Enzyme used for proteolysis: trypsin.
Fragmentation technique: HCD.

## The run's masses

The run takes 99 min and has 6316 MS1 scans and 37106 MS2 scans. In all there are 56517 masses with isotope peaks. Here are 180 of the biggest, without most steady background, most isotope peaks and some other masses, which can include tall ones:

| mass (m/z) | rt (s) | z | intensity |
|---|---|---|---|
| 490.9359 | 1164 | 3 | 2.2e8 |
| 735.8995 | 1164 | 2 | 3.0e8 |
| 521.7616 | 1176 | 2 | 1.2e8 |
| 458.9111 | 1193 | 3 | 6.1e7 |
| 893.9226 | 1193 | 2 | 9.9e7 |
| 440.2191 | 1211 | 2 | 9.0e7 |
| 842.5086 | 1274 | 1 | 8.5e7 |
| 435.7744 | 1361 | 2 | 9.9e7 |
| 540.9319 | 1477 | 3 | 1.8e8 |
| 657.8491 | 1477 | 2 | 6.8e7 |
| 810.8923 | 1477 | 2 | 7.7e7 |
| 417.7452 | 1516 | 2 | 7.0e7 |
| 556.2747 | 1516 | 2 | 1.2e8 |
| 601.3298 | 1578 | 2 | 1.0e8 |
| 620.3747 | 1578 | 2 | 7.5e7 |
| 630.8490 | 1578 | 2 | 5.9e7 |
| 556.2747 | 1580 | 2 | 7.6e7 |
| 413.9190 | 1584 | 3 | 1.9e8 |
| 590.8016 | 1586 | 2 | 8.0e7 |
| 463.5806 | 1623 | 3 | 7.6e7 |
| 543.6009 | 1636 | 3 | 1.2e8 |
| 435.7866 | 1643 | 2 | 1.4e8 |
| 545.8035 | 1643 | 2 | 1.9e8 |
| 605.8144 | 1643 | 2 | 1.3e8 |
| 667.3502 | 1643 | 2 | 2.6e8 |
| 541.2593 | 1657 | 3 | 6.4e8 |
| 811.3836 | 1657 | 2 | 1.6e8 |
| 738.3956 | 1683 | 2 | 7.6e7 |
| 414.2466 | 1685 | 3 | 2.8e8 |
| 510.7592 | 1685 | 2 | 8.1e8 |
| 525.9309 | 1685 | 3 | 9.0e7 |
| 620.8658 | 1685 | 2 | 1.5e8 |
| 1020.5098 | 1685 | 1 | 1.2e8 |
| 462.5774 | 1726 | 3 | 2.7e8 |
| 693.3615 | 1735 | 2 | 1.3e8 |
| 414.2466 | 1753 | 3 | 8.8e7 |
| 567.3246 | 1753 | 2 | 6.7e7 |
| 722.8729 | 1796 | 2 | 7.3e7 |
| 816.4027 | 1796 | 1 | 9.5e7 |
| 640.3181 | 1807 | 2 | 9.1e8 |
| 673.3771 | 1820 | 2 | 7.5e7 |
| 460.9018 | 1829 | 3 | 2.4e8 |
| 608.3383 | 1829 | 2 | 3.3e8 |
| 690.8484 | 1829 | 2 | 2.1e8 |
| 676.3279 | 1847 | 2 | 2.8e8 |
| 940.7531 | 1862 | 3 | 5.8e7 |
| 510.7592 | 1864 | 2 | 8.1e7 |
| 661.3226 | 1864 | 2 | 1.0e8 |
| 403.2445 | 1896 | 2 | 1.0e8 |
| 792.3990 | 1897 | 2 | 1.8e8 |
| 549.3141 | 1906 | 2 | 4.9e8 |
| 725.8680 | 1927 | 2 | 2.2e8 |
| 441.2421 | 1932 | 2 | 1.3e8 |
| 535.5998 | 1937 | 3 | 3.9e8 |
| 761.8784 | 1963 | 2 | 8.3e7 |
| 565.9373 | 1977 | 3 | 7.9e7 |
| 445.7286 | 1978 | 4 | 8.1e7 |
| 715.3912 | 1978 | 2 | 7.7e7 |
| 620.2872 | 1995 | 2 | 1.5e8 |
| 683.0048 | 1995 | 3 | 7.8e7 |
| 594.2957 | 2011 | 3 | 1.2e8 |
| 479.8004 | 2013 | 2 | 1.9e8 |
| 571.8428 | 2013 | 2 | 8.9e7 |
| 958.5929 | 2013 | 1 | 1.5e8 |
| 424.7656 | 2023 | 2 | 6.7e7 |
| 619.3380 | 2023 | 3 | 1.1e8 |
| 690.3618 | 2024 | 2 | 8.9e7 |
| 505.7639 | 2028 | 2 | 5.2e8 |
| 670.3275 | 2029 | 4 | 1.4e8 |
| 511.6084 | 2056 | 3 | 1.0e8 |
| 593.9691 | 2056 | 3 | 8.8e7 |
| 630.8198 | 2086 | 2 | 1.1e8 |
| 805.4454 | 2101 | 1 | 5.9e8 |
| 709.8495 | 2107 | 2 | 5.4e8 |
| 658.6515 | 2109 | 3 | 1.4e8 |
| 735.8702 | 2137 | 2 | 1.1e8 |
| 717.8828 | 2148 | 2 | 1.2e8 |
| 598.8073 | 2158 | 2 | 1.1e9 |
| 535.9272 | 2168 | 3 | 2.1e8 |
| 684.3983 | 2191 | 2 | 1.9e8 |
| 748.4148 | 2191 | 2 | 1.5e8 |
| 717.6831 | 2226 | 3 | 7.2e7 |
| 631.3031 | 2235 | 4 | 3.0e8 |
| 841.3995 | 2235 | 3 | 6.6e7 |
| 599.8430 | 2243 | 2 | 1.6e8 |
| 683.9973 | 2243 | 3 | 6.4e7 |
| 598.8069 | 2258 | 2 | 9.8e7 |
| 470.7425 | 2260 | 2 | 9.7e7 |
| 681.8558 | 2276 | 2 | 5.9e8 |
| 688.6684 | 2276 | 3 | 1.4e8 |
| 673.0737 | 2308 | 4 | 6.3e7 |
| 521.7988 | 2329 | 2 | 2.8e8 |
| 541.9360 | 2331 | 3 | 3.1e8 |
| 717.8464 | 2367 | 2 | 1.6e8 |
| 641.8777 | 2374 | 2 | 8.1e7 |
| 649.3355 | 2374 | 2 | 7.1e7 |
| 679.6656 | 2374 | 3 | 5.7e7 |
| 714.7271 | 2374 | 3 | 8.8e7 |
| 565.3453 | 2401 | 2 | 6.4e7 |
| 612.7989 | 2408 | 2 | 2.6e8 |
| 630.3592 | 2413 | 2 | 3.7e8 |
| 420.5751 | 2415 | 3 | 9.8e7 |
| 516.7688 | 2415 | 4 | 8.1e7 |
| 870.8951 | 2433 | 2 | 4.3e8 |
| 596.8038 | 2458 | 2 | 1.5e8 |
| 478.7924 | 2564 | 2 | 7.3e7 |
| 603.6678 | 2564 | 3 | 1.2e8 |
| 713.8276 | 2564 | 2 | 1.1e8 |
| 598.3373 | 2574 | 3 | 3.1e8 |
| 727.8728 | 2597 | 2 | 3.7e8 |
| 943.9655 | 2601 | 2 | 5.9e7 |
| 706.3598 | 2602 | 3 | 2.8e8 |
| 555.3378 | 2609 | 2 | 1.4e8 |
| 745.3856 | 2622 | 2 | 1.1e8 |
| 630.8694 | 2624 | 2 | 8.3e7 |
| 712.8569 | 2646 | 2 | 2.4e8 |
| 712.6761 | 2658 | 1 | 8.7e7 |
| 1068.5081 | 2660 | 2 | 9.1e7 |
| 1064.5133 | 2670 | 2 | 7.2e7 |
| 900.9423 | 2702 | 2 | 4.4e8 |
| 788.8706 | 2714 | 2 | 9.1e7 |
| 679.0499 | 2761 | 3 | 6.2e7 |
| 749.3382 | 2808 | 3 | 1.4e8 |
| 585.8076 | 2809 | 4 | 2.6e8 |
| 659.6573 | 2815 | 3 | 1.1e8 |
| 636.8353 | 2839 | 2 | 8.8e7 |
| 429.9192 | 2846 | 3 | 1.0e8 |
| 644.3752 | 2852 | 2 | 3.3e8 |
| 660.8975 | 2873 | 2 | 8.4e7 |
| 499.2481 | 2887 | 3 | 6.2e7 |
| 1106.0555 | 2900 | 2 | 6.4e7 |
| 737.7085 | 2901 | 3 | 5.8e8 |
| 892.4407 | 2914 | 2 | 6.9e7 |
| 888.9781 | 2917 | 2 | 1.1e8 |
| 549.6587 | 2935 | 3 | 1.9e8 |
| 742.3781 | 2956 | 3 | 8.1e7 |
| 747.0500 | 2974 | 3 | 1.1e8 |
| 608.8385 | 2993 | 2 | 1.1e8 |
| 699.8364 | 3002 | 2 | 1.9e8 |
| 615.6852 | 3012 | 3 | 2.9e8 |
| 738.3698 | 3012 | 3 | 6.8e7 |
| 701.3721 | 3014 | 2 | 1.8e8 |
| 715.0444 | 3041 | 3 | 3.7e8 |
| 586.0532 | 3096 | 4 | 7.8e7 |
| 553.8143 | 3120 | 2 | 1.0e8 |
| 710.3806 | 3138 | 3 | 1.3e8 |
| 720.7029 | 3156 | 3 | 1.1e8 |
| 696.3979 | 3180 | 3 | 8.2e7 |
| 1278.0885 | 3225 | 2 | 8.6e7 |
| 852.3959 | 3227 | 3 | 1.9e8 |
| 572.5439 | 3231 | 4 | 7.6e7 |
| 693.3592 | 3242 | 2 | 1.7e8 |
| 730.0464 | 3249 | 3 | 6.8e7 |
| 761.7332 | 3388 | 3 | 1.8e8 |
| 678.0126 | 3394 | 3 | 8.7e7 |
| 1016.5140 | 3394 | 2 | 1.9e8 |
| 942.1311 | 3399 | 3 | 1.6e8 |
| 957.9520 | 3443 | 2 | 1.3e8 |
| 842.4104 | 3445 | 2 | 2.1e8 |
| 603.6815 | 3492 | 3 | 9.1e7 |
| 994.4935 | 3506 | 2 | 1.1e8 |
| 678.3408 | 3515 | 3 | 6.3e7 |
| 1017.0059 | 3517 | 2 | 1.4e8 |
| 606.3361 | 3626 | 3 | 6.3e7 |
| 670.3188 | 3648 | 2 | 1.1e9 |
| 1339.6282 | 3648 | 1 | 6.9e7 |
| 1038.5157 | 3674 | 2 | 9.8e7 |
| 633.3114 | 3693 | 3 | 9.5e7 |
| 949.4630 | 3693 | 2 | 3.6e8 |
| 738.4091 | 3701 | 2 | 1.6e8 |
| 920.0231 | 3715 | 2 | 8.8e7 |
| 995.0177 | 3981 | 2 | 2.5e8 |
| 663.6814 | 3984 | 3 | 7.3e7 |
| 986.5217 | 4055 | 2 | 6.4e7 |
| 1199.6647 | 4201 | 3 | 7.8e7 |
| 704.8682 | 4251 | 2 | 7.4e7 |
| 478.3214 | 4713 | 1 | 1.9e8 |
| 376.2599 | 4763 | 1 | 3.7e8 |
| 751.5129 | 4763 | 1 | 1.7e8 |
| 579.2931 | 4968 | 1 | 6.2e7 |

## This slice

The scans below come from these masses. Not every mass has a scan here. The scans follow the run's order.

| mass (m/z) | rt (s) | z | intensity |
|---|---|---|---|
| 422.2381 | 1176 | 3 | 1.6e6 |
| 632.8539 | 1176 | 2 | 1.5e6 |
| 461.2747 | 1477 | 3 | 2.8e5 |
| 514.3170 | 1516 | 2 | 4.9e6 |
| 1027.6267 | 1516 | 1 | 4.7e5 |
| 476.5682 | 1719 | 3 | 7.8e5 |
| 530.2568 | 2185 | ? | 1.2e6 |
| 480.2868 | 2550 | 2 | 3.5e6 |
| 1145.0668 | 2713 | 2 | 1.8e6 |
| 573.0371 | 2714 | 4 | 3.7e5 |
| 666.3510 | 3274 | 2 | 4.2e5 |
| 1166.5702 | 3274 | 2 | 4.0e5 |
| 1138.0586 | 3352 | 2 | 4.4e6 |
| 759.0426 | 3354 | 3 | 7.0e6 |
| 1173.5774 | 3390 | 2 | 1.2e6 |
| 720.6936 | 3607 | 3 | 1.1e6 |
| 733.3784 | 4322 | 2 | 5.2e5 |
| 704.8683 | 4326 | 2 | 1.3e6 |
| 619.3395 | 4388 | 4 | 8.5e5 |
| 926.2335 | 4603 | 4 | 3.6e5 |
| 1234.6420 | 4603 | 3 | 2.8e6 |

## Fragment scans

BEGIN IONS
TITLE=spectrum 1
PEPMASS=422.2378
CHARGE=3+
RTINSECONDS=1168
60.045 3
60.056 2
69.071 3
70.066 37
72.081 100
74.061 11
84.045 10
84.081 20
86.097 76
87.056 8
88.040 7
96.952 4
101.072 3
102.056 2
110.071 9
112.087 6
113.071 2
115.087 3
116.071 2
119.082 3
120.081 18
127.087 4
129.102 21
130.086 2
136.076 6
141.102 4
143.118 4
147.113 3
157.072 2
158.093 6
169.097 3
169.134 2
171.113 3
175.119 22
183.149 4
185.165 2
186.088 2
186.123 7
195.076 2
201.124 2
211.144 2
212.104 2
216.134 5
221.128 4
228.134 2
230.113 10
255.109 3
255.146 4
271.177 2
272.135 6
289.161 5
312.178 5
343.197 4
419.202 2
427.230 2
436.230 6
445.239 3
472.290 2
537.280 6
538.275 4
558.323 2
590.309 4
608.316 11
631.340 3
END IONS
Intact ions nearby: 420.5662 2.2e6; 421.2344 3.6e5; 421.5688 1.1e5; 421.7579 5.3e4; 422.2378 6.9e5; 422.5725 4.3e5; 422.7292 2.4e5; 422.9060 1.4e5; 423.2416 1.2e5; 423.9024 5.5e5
Fragment annotation: 175.119 [y1], 289.161 [y2], 436.230 [y3], 537.280 [y4], 608.316 [y5], 216.134 [b2], 445.239 [b4], 558.323 [b5], 158.093 [y1-NH3], 272.135 [y2-NH3], 419.202 [y3-NH3], 590.309 [y5-H2O], 427.230 [b4-H2O], 60.045 [a1], 143.118 [int VA-CO], 171.113 [int VA], 212.104 [int TQ-H2O], 230.113 [int TQ], 343.197 [int TQL], 72.081 [imm V], 74.061 [imm T], 84.045 [imm Q-NH3], 84.081 [imm K-NH3], 86.097 [imm L/I], 87.056 [imm N], 101.072 [imm Q], 112.087 [imm R-NH3], 120.081 [imm F]
Candidate peptides:
#1 SKTQLVATFNR, probability 99%

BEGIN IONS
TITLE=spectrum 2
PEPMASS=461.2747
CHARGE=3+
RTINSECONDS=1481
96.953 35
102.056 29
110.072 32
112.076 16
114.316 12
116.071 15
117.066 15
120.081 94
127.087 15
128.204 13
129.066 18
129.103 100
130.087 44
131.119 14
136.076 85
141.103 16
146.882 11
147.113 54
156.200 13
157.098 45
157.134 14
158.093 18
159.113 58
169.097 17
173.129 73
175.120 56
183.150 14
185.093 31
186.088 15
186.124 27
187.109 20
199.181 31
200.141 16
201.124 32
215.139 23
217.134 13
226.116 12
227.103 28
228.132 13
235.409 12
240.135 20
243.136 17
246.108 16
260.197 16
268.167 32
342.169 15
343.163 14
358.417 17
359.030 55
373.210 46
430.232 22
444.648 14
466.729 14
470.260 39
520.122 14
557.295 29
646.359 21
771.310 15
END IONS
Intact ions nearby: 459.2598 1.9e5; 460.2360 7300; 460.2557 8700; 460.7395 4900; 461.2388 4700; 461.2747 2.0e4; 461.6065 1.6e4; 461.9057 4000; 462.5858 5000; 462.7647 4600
Fragment annotation: -
Candidate peptides: no confident match

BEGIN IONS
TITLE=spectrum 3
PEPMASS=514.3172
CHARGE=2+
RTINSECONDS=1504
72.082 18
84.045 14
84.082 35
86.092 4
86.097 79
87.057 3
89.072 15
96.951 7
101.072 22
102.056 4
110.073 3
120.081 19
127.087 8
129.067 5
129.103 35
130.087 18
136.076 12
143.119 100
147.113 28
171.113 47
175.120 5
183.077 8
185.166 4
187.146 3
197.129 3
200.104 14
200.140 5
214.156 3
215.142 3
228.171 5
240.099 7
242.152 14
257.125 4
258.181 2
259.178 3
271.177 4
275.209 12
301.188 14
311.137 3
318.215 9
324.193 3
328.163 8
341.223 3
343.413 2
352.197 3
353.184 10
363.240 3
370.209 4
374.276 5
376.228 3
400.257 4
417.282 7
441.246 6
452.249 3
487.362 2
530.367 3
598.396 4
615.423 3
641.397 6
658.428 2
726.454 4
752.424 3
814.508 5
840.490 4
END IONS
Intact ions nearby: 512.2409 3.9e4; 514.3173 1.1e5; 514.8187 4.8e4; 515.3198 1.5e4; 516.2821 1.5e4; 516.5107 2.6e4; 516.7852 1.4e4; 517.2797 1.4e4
Fragment annotation: 147.113 [y1], 318.215 [y2], 417.282 [y3], 530.367 [y4], 658.428 [y5], 171.113 [b2], 242.152 [b3], 370.209 [b4], 129.103 [y1-H2O], 130.087 [y1-NH3], 301.188 [y2-NH3], 400.257 [y3-NH3], 641.397 [y5-NH3], 840.490 [y7-NH3], 352.197 [b4-H2O], 353.184 [b4-NH3], 143.119 [a2], 214.156 [a3], 200.104 [int AQ], 257.125 [int QQ], 271.177 [int VK(carb)], 328.163 [int AQQ], 441.246 [int LAQQ], 72.082 [imm V], 84.045 [imm Q-NH3], 84.082 [imm K-NH3], 86.097 [imm L/I], 101.072 [imm Q]
Candidate peptides:
#1 GLAQQLVK(carb)K, probability 90%

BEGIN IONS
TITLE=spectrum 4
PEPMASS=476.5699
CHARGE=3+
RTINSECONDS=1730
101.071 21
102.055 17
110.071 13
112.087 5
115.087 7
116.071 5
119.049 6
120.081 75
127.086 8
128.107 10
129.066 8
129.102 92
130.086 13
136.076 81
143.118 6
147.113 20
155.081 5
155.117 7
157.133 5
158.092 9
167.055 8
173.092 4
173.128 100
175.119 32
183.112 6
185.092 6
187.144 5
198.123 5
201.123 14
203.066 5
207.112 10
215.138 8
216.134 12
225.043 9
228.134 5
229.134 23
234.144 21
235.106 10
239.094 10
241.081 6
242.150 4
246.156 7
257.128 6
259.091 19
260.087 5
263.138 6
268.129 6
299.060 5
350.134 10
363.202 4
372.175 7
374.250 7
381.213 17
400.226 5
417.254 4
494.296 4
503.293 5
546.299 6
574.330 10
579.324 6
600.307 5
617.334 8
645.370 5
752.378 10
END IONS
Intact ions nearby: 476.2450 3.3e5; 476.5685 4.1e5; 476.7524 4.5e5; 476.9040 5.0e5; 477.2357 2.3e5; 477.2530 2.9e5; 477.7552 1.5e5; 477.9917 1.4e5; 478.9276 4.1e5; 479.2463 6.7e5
Fragment annotation: 175.119 [y1], 246.156 [y2], 417.254 [y3], 546.299 [y4], 617.334 [y5], 129.066 [b2], 228.134 [b3], 158.092 [y1-NH3], 400.226 [y3-NH3], 600.307 [y5-NH3], 101.071 [a2], 350.134 [int YAD], 102.055 [imm E], 112.087 [imm R-NH3], 136.076 [imm Y]
Candidate peptides:
#1 AGVYADYAAEK(carb)AR, probability 70%

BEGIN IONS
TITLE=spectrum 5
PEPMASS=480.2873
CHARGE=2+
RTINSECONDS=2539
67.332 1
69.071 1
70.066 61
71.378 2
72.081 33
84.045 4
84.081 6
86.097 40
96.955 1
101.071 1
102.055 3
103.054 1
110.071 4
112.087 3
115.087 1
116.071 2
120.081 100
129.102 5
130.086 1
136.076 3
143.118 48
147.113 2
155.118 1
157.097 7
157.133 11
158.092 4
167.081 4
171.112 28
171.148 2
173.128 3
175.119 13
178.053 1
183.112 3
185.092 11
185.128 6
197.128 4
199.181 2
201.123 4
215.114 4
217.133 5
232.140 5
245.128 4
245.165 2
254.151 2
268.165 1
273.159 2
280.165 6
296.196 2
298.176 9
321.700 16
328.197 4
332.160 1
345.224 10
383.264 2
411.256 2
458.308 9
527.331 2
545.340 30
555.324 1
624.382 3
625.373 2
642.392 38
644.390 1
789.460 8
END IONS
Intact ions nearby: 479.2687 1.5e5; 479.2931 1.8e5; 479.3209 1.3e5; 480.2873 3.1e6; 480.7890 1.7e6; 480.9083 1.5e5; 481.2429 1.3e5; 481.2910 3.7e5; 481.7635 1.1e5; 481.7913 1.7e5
Fragment annotation: 175.119 [y1], 232.140 [y2], 345.224 [y3], 458.308 [y4], 545.340 [y5], 642.392 [y6], 321.700 [y6++], 789.460 [y7], 171.112 [b2], 158.092 [y1-NH3], 215.114 [y2-NH3], 328.197 [y3-NH3], 527.331 [y5-H2O], 624.382 [y6-H2O], 143.118 [a2], 157.097 [int PS-CO], 167.081 [int PS-H2O], 173.128 [int SI-CO], 183.112 [int SI-H2O], 185.092 [int PS], 201.123 [int SI], 217.133 [int FP-CO], 245.128 [int FP], 280.165 [int PSI-H2O], 298.176 [int PSI], 332.160 [int FPS], 411.256 [int PSII], 70.066 [imm P], 72.081 [imm V], 86.097 [imm L/I], 112.087 [imm R-NH3], 120.081 [imm F]
Candidate peptides:
#1 AVFPSIIGR, probability 99%

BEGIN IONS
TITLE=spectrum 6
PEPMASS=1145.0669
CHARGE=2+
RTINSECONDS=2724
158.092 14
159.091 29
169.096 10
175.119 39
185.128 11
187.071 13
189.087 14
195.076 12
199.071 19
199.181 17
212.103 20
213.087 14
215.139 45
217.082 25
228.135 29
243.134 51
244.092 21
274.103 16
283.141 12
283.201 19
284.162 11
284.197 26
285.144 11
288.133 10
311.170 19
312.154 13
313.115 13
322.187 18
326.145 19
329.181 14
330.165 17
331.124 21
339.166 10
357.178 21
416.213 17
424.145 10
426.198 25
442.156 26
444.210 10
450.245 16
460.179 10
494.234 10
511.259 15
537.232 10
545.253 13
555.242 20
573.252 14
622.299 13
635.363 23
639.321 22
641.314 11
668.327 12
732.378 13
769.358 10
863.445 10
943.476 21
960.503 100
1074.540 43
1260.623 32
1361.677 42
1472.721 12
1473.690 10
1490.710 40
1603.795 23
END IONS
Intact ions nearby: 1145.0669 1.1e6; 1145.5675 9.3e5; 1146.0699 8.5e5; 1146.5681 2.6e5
Fragment annotation: 175.119 [y1], 322.187 [y2], 450.245 [y3], 635.363 [y4], 863.445 [y6], 960.503 [y7], 1074.540 [y8], 1260.623 [y9], 1361.677 [y10], 1490.710 [y11], 1603.795 [y12], 243.134 [b2], 330.165 [b3], 573.252 [b6], 158.092 [y1-NH3], 732.378 [y5-NH3], 943.476 [y7-NH3], 622.299 [y9-NH3++], 1473.690 [y11-NH3], 312.154 [b3-H2O], 555.242 [b6-H2O], 668.327 [b7-H2O], 215.139 [a2], 545.253 [a6], 187.071 [int EG], 189.087 [int ES-CO], 199.071 [int ES-H2O], 212.103 [int NP], 217.082 [int ES], 228.135 [int GGL], 244.092 [int EGG], 274.103 [int SEG], 284.197 [int GLI], 288.133 [int TW], 326.145 [int NPN], 331.124 [int SEGG], 357.178 [int EGGL], 511.259 [int PNNK(cam)], 639.321 [int PNNK(cam)Q], 159.091 [imm W]
Candidate peptides:
#1 IESEGGLIETWNPNNK(cam)QFR, probability 90%

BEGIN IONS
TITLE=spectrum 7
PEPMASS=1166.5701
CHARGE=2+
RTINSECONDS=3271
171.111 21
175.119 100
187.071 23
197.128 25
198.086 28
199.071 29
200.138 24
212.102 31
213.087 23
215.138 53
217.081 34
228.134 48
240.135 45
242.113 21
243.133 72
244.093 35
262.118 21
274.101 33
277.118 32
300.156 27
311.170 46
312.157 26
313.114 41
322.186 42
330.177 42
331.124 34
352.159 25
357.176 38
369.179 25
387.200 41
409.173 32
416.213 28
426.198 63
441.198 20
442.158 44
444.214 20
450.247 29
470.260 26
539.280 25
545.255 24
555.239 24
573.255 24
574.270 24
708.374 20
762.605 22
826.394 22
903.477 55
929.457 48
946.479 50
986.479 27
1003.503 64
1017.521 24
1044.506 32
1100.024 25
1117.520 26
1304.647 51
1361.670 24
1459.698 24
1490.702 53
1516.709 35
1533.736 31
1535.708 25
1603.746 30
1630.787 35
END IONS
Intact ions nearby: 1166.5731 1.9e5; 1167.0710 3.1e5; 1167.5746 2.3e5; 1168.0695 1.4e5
Fragment annotation: -
Candidate peptides: no peptide assigned

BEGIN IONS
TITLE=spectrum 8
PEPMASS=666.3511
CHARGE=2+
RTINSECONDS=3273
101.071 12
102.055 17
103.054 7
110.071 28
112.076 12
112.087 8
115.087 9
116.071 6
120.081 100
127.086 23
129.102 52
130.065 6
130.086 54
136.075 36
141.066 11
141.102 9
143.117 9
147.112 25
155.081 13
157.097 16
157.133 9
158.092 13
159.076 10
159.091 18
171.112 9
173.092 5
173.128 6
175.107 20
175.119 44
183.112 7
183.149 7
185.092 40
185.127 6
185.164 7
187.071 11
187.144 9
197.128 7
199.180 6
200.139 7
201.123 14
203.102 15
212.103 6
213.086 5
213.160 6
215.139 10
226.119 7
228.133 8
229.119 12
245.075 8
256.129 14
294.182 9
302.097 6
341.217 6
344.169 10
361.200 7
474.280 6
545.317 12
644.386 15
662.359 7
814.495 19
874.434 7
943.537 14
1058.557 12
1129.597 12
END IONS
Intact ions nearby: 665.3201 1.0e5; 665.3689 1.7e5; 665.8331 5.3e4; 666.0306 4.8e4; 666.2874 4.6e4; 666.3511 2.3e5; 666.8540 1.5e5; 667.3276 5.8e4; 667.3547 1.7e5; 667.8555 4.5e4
Fragment annotation: 175.119 [y1], 361.200 [y2], 474.280 [y3], 545.317 [y4], 644.386 [y5], 814.495 [y7], 943.537 [y8], 1058.557 [y9], 1129.597 [y10], 203.102 [b2], 158.092 [y1-NH3], 344.169 [y2-NH3], 185.092 [b2-H2O], 256.129 [b3-H2O], 175.107 [a2], 302.097 [int DEG], 341.217 [int GLVA], 102.055 [imm E], 112.087 [imm R-NH3], 159.091 [imm W]
Candidate peptides:
#1 TTADEGLVALWR, probability 80%
#2 TTADEGIVALWR, probability 20%

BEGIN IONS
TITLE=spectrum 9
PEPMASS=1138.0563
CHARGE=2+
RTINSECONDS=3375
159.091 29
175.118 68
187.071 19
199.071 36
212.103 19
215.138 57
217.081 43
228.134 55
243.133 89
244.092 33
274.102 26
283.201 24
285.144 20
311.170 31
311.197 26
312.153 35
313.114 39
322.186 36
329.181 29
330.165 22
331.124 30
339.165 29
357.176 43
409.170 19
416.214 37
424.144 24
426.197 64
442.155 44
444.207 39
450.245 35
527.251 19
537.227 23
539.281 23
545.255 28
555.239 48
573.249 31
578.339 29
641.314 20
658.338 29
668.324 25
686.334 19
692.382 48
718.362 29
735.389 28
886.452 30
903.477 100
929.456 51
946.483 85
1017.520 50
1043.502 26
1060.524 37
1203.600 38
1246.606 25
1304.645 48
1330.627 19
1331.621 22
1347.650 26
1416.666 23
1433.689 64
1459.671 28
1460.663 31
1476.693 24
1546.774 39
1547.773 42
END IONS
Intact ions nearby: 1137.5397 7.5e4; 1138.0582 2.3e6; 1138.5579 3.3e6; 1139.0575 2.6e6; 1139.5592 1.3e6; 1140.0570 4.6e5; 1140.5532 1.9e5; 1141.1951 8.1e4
Relative to scan 6, the neutral mass is about 14.02 Da lighter. Shared peaks include that scan's b2, b3, b6, y1, y2 and y3. Moved by the same mass: that scan's y7 to 946.483, y8 to 1060.524, y9 to 1246.606, y10 to 1347.650, y11 to 1476.693.
Fragment annotation: 175.118 [y1], 322.186 [y2], 450.245 [y3], 735.389 [y5], 946.483 [y7], 1060.524 [y8], 1246.606 [y9], 1347.650 [y10], 1476.693 [y11], 243.133 [b2], 330.165 [b3], 573.249 [b6], 686.334 [b7], 718.362 [y5-NH3], 929.456 [y7-NH3], 1043.502 [y8-NH3], 1330.627 [y10-NH3], 1459.671 [y11-NH3], 312.153 [b3-H2O], 555.239 [b6-H2O], 668.324 [b7-H2O], 215.138 [a2], 545.255 [a6], 658.338 [a7], 228.134 [int GGL], 244.092 [int EGG], 274.102 [int SEG], 331.124 [int SEGG], 357.176 [int EGGL], 159.091 [imm W], 1331.621 [y10-NH3 M+1], 1460.663 [y11-NH3 M+1]
Candidate peptides:
#1 IESEGGLIETWNPNNK(carb)QFR, probability 85%

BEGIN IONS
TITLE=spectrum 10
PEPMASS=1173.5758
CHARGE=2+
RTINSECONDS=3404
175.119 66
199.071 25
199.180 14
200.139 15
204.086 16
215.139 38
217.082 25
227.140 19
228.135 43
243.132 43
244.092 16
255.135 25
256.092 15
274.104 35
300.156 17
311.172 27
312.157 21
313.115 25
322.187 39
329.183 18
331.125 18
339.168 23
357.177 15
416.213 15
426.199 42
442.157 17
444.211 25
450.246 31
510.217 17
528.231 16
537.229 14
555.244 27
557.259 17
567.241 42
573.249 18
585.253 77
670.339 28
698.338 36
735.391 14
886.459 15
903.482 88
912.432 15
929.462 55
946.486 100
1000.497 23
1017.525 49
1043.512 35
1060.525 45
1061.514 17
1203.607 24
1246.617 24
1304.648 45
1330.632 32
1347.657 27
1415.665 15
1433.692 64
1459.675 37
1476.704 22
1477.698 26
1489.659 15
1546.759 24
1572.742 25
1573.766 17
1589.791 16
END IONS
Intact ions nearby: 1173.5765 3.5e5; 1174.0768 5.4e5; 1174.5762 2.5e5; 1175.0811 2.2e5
Fragment annotation: -
Candidate peptides: not identified

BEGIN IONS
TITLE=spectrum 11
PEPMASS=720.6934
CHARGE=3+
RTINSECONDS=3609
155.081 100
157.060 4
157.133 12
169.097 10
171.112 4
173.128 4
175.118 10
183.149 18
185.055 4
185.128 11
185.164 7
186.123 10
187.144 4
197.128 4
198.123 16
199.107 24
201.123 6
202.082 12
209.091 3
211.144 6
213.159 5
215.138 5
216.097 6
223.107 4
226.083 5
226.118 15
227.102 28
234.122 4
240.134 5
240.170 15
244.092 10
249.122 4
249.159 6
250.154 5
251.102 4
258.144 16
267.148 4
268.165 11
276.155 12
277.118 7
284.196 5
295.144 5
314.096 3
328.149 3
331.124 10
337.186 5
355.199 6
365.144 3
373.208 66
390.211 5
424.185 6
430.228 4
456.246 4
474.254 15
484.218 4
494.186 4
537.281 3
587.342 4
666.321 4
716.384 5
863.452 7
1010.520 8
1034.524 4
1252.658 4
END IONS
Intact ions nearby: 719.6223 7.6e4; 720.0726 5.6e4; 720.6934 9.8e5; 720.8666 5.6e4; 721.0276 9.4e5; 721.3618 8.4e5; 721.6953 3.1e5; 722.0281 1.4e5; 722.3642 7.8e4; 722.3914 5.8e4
Fragment annotation: 276.155 [y2], 373.208 [y3], 474.254 [y4], 587.342 [y5], 716.384 [y6], 863.452 [y7], 1010.520 [y8], 1252.658 [y10], 155.081 [b2], 268.165 [b3], 258.144 [y2-H2O], 355.199 [y3-H2O], 456.246 [y4-H2O], 250.154 [b3-H2O], 240.170 [a3], 171.112 [int TP-CO], 183.149 [int PI-CO], 187.144 [int IT-CO], 197.128 [int IT-H2O], 199.107 [int TP], 202.082 [int SN], 209.091 [int PE-H2O], 211.144 [int PI], 215.138 [int IT], 216.097 [int NE-CO], 223.107 [int YS-CO], 226.083 [int NE-H2O], 227.102 [int PE], 244.092 [int NE], 249.122 [int EF-CO], 251.102 [int YS], 267.148 [int FF-CO], 277.118 [int EF], 295.144 [int FF], 328.149 [int TPE], 331.124 [int SNE], 365.144 [int YSN], 390.211 [int FGK(cam)], 424.185 [int FFE], 494.186 [int YSNE], 537.281 [int FGK(cam)F]
Candidate peptides:
#1 GPIYSNEFGK(cam)FFEITPEK, probability 70%

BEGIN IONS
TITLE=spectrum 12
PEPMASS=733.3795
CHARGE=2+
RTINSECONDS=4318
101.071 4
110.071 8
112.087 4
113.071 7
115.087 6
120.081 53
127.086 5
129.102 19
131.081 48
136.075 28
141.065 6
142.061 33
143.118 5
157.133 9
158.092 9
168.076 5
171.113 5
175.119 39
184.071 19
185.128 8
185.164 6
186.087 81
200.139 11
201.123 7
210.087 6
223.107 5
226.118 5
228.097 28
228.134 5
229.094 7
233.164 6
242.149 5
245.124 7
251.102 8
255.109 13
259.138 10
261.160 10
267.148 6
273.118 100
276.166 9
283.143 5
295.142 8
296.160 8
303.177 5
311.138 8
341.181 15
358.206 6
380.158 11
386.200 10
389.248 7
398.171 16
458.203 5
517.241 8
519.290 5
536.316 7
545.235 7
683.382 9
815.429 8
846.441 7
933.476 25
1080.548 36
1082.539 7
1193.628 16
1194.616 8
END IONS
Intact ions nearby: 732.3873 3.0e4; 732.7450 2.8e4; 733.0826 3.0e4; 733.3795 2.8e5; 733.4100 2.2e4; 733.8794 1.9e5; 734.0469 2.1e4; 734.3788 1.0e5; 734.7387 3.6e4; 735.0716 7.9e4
Fragment annotation: 175.119 [y1], 276.166 [y2], 389.248 [y3], 536.316 [y4], 683.382 [y5], 846.441 [y6], 933.476 [y7], 1080.548 [y8], 1193.628 [y9], 273.118 [b2], 386.200 [b3], 158.092 [y1-NH3], 259.138 [y2-NH3], 519.290 [y4-NH3], 255.109 [b2-H2O], 131.081 [a1], 245.124 [a2], 358.206 [a3], 200.139 [int NI-CO], 223.107 [int SY-CO], 228.134 [int NI], 233.164 [int IF-CO], 251.102 [int SY], 261.160 [int IF], 267.148 [int FF-CO], 283.143 [int YF-CO], 295.142 [int FF], 311.138 [int YF], 380.158 [int FSY-H2O], 398.171 [int FSY], 458.203 [int YFF], 545.235 [int FSYF], 112.087 [imm R-NH3], 120.081 [imm F], 136.075 [imm Y]
Candidate peptides:
#1 (cam)-TNIFSYFFLTR, probability 70%

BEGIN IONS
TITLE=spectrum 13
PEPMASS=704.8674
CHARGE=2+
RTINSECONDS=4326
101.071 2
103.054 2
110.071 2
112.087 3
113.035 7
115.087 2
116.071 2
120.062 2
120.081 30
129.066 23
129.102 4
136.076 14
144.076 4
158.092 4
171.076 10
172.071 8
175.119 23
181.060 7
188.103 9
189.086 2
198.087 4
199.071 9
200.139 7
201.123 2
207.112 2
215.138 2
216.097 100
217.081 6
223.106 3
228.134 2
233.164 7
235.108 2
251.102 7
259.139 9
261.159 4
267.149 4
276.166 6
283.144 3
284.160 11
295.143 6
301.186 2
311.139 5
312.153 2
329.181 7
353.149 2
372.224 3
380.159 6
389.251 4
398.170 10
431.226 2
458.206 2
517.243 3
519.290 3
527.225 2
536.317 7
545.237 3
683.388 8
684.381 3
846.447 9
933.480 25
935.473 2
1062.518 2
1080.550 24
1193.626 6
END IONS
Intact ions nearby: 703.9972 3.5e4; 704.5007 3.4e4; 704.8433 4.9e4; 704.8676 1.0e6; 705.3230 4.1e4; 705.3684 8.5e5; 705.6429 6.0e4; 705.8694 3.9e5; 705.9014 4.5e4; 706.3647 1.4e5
Fragment annotation: 175.119 [y1], 276.166 [y2], 389.251 [y3], 536.317 [y4], 683.388 [y5], 846.447 [y6], 933.480 [y7], 1080.550 [y8], 1193.626 [y9], 216.097 [b2], 329.181 [b3], 158.092 [y1-NH3], 259.139 [y2-NH3], 372.224 [y3-NH3], 519.290 [y4-NH3], 198.087 [b2-H2O], 199.071 [b2-NH3], 312.153 [b3-NH3], 188.103 [a2], 301.186 [a3], 200.139 [int NI-CO], 207.112 [int FS-CO], 215.138 [int LT], 223.106 [int SY-CO], 228.134 [int NI], 233.164 [int IF-CO], 235.108 [int FS], 251.102 [int SY], 261.159 [int IF], 267.149 [int FF-CO], 283.144 [int YF-CO], 295.143 [int FF], 311.139 [int YF], 380.159 [int FSY-H2O], 398.170 [int FSY], 458.206 [int YFF], 545.237 [int FSYF], 112.087 [imm R-NH3], 120.081 [imm F], 136.076 [imm Y]
Candidate peptides:
#1 TNIFSYFFLTR, probability 99%

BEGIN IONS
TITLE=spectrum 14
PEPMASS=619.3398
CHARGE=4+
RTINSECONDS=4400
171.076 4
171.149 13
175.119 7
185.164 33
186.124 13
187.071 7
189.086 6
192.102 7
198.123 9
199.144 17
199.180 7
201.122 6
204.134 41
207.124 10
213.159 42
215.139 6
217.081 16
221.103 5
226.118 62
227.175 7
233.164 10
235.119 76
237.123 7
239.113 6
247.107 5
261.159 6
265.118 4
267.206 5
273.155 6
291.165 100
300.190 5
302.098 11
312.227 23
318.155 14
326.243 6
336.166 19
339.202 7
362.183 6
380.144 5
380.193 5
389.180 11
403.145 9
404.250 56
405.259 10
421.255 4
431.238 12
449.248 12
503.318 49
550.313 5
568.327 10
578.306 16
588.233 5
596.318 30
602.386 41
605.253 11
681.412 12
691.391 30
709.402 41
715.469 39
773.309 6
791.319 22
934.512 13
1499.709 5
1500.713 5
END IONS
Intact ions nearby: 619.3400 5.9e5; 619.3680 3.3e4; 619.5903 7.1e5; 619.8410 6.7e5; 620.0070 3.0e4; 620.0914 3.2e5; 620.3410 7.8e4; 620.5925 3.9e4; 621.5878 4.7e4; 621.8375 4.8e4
Fragment annotation: 204.134 [y2], 291.165 [y3], 404.250 [y4], 503.318 [y5], 602.386 [y6], 715.469 [y7], 235.119 [b2], 336.166 [b3], 449.248 [b4], 596.318 [b5], 709.402 [b6], 934.512 [b8], 1499.709 [b13], 186.124 [y2-H2O], 273.155 [y3-H2O], 318.155 [b3-H2O], 431.238 [b4-H2O], 578.306 [b5-H2O], 691.391 [b6-H2O], 207.124 [a2], 421.255 [a4], 568.327 [a5], 171.149 [int VV-CO], 185.164 [int LV-CO], 187.071 [int DA], 189.086 [int TD-CO], 198.123 [int PQ-CO], 199.144 [int VV], 199.180 [int IL-CO], 201.122 [int LS], 213.159 [int LV], 215.139 [int TL], 217.081 [int TD], 221.103 [int HT-H2O], 226.118 [int PQ], 227.175 [int IL], 233.164 [int LF-CO], 237.123 [int YT-CO], 239.113 [int HT], 247.107 [int YT-H2O], 261.159 [int LF], 265.118 [int YT], 300.190 [int VLS], 302.098 [int DAD], 312.227 [int LVV], 326.243 [int ILV], 339.202 [int LPQ], 380.144 [int YTD], 389.180 [int PQY], 403.145 [int TDAD], 605.253 [int PQYTD], 1500.713 [b13 M+1]
Candidate peptides:
#1 PHTLFLPQYTDADFILVVLSGK, probability 50%
#2 PHTIFLPQYTDADFILVVLSGK, probability 50%

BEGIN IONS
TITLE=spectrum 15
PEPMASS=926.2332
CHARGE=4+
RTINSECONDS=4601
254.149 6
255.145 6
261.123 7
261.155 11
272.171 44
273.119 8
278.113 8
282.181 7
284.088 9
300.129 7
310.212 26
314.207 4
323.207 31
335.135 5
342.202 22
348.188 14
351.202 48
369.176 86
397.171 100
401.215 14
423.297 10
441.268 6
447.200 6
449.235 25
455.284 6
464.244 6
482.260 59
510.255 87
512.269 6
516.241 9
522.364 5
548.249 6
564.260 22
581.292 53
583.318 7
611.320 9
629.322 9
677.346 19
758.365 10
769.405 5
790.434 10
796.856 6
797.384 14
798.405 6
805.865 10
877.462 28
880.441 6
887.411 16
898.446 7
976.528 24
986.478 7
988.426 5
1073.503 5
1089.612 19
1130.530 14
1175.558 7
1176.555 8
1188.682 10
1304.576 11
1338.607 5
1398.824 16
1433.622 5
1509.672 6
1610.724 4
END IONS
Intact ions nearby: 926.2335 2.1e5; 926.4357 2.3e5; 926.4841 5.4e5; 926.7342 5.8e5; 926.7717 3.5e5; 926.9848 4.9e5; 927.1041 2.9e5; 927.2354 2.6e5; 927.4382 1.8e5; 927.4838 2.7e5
Fragment annotation: 261.155 [y2], 348.188 [y3], 449.235 [y4], 564.260 [y5], 677.346 [y6], 790.434 [y7], 877.462 [y8], 976.528 [y9], 1089.612 [y10], 1188.682 [y11], 1398.824 [y13], 284.088 [b3], 397.171 [b4], 510.255 [b5], 581.292 [b6], 369.176 [a4], 482.260 [a5], 254.149 [int PGV], 261.123 [int PY], 273.119 [int GNT], 278.113 [int YN], 282.181 [int AIP], 310.212 [int PLV], 314.207 [int SLL], 335.135 [int NYG], 342.202 [int DLI], 351.202 [int PPGV], 423.297 [int PLVI], 447.200 [int PYW], 522.364 [int PLVIV], 548.249 [int PYWT], 611.320 [int PPGVPY]
Candidate peptides:
#1 (pyro)-QGDLIAIPPGVPYWTYNYGNTPLVIVSLLDTSNK, probability 90%

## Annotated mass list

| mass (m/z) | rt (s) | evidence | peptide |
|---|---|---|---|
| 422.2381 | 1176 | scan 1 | SKTQLVATFNR |
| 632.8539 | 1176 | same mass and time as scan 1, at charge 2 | SKTQLVATFNR |
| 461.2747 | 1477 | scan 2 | no label |
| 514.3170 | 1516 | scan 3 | GLAQQLVK(carb)K |
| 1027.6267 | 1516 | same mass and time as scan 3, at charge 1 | GLAQQLVK(carb)K |
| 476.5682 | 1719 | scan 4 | AGVYADYAAEK(carb)AR (uncertain) |
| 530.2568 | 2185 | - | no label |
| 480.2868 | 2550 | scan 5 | AVFPSIIGR |
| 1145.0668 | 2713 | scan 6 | IESEGGLIETWNPNNK(cam)QFR |
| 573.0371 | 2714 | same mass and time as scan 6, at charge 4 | IESEGGLIETWNPNNK(cam)QFR |
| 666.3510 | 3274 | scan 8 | TTADEGLVALWR (I or L uncertain) |
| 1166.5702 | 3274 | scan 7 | no label |
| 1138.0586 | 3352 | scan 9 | IESEGGLIETWNPNNK(carb)QFR |
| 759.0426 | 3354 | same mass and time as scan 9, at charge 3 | IESEGGLIETWNPNNK(carb)QFR |
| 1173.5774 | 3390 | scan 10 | no label |
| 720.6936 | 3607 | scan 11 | GPIYSNEFGK(cam)FFEITPEK (uncertain) |
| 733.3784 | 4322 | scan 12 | (cam)-TNIFSYFFLTR (uncertain) |
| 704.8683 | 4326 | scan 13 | TNIFSYFFLTR |
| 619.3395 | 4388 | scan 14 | PHTLFLPQYTDADFILVVLSGK (I or L uncertain) |
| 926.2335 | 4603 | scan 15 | (pyro)-QGDLIAIPPGVPYWTYNYGNTPLVIVSLLDTSNK |
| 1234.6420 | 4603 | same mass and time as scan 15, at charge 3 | (pyro)-QGDLIAIPPGVPYWTYNYGNTPLVIVSLLDTSNK |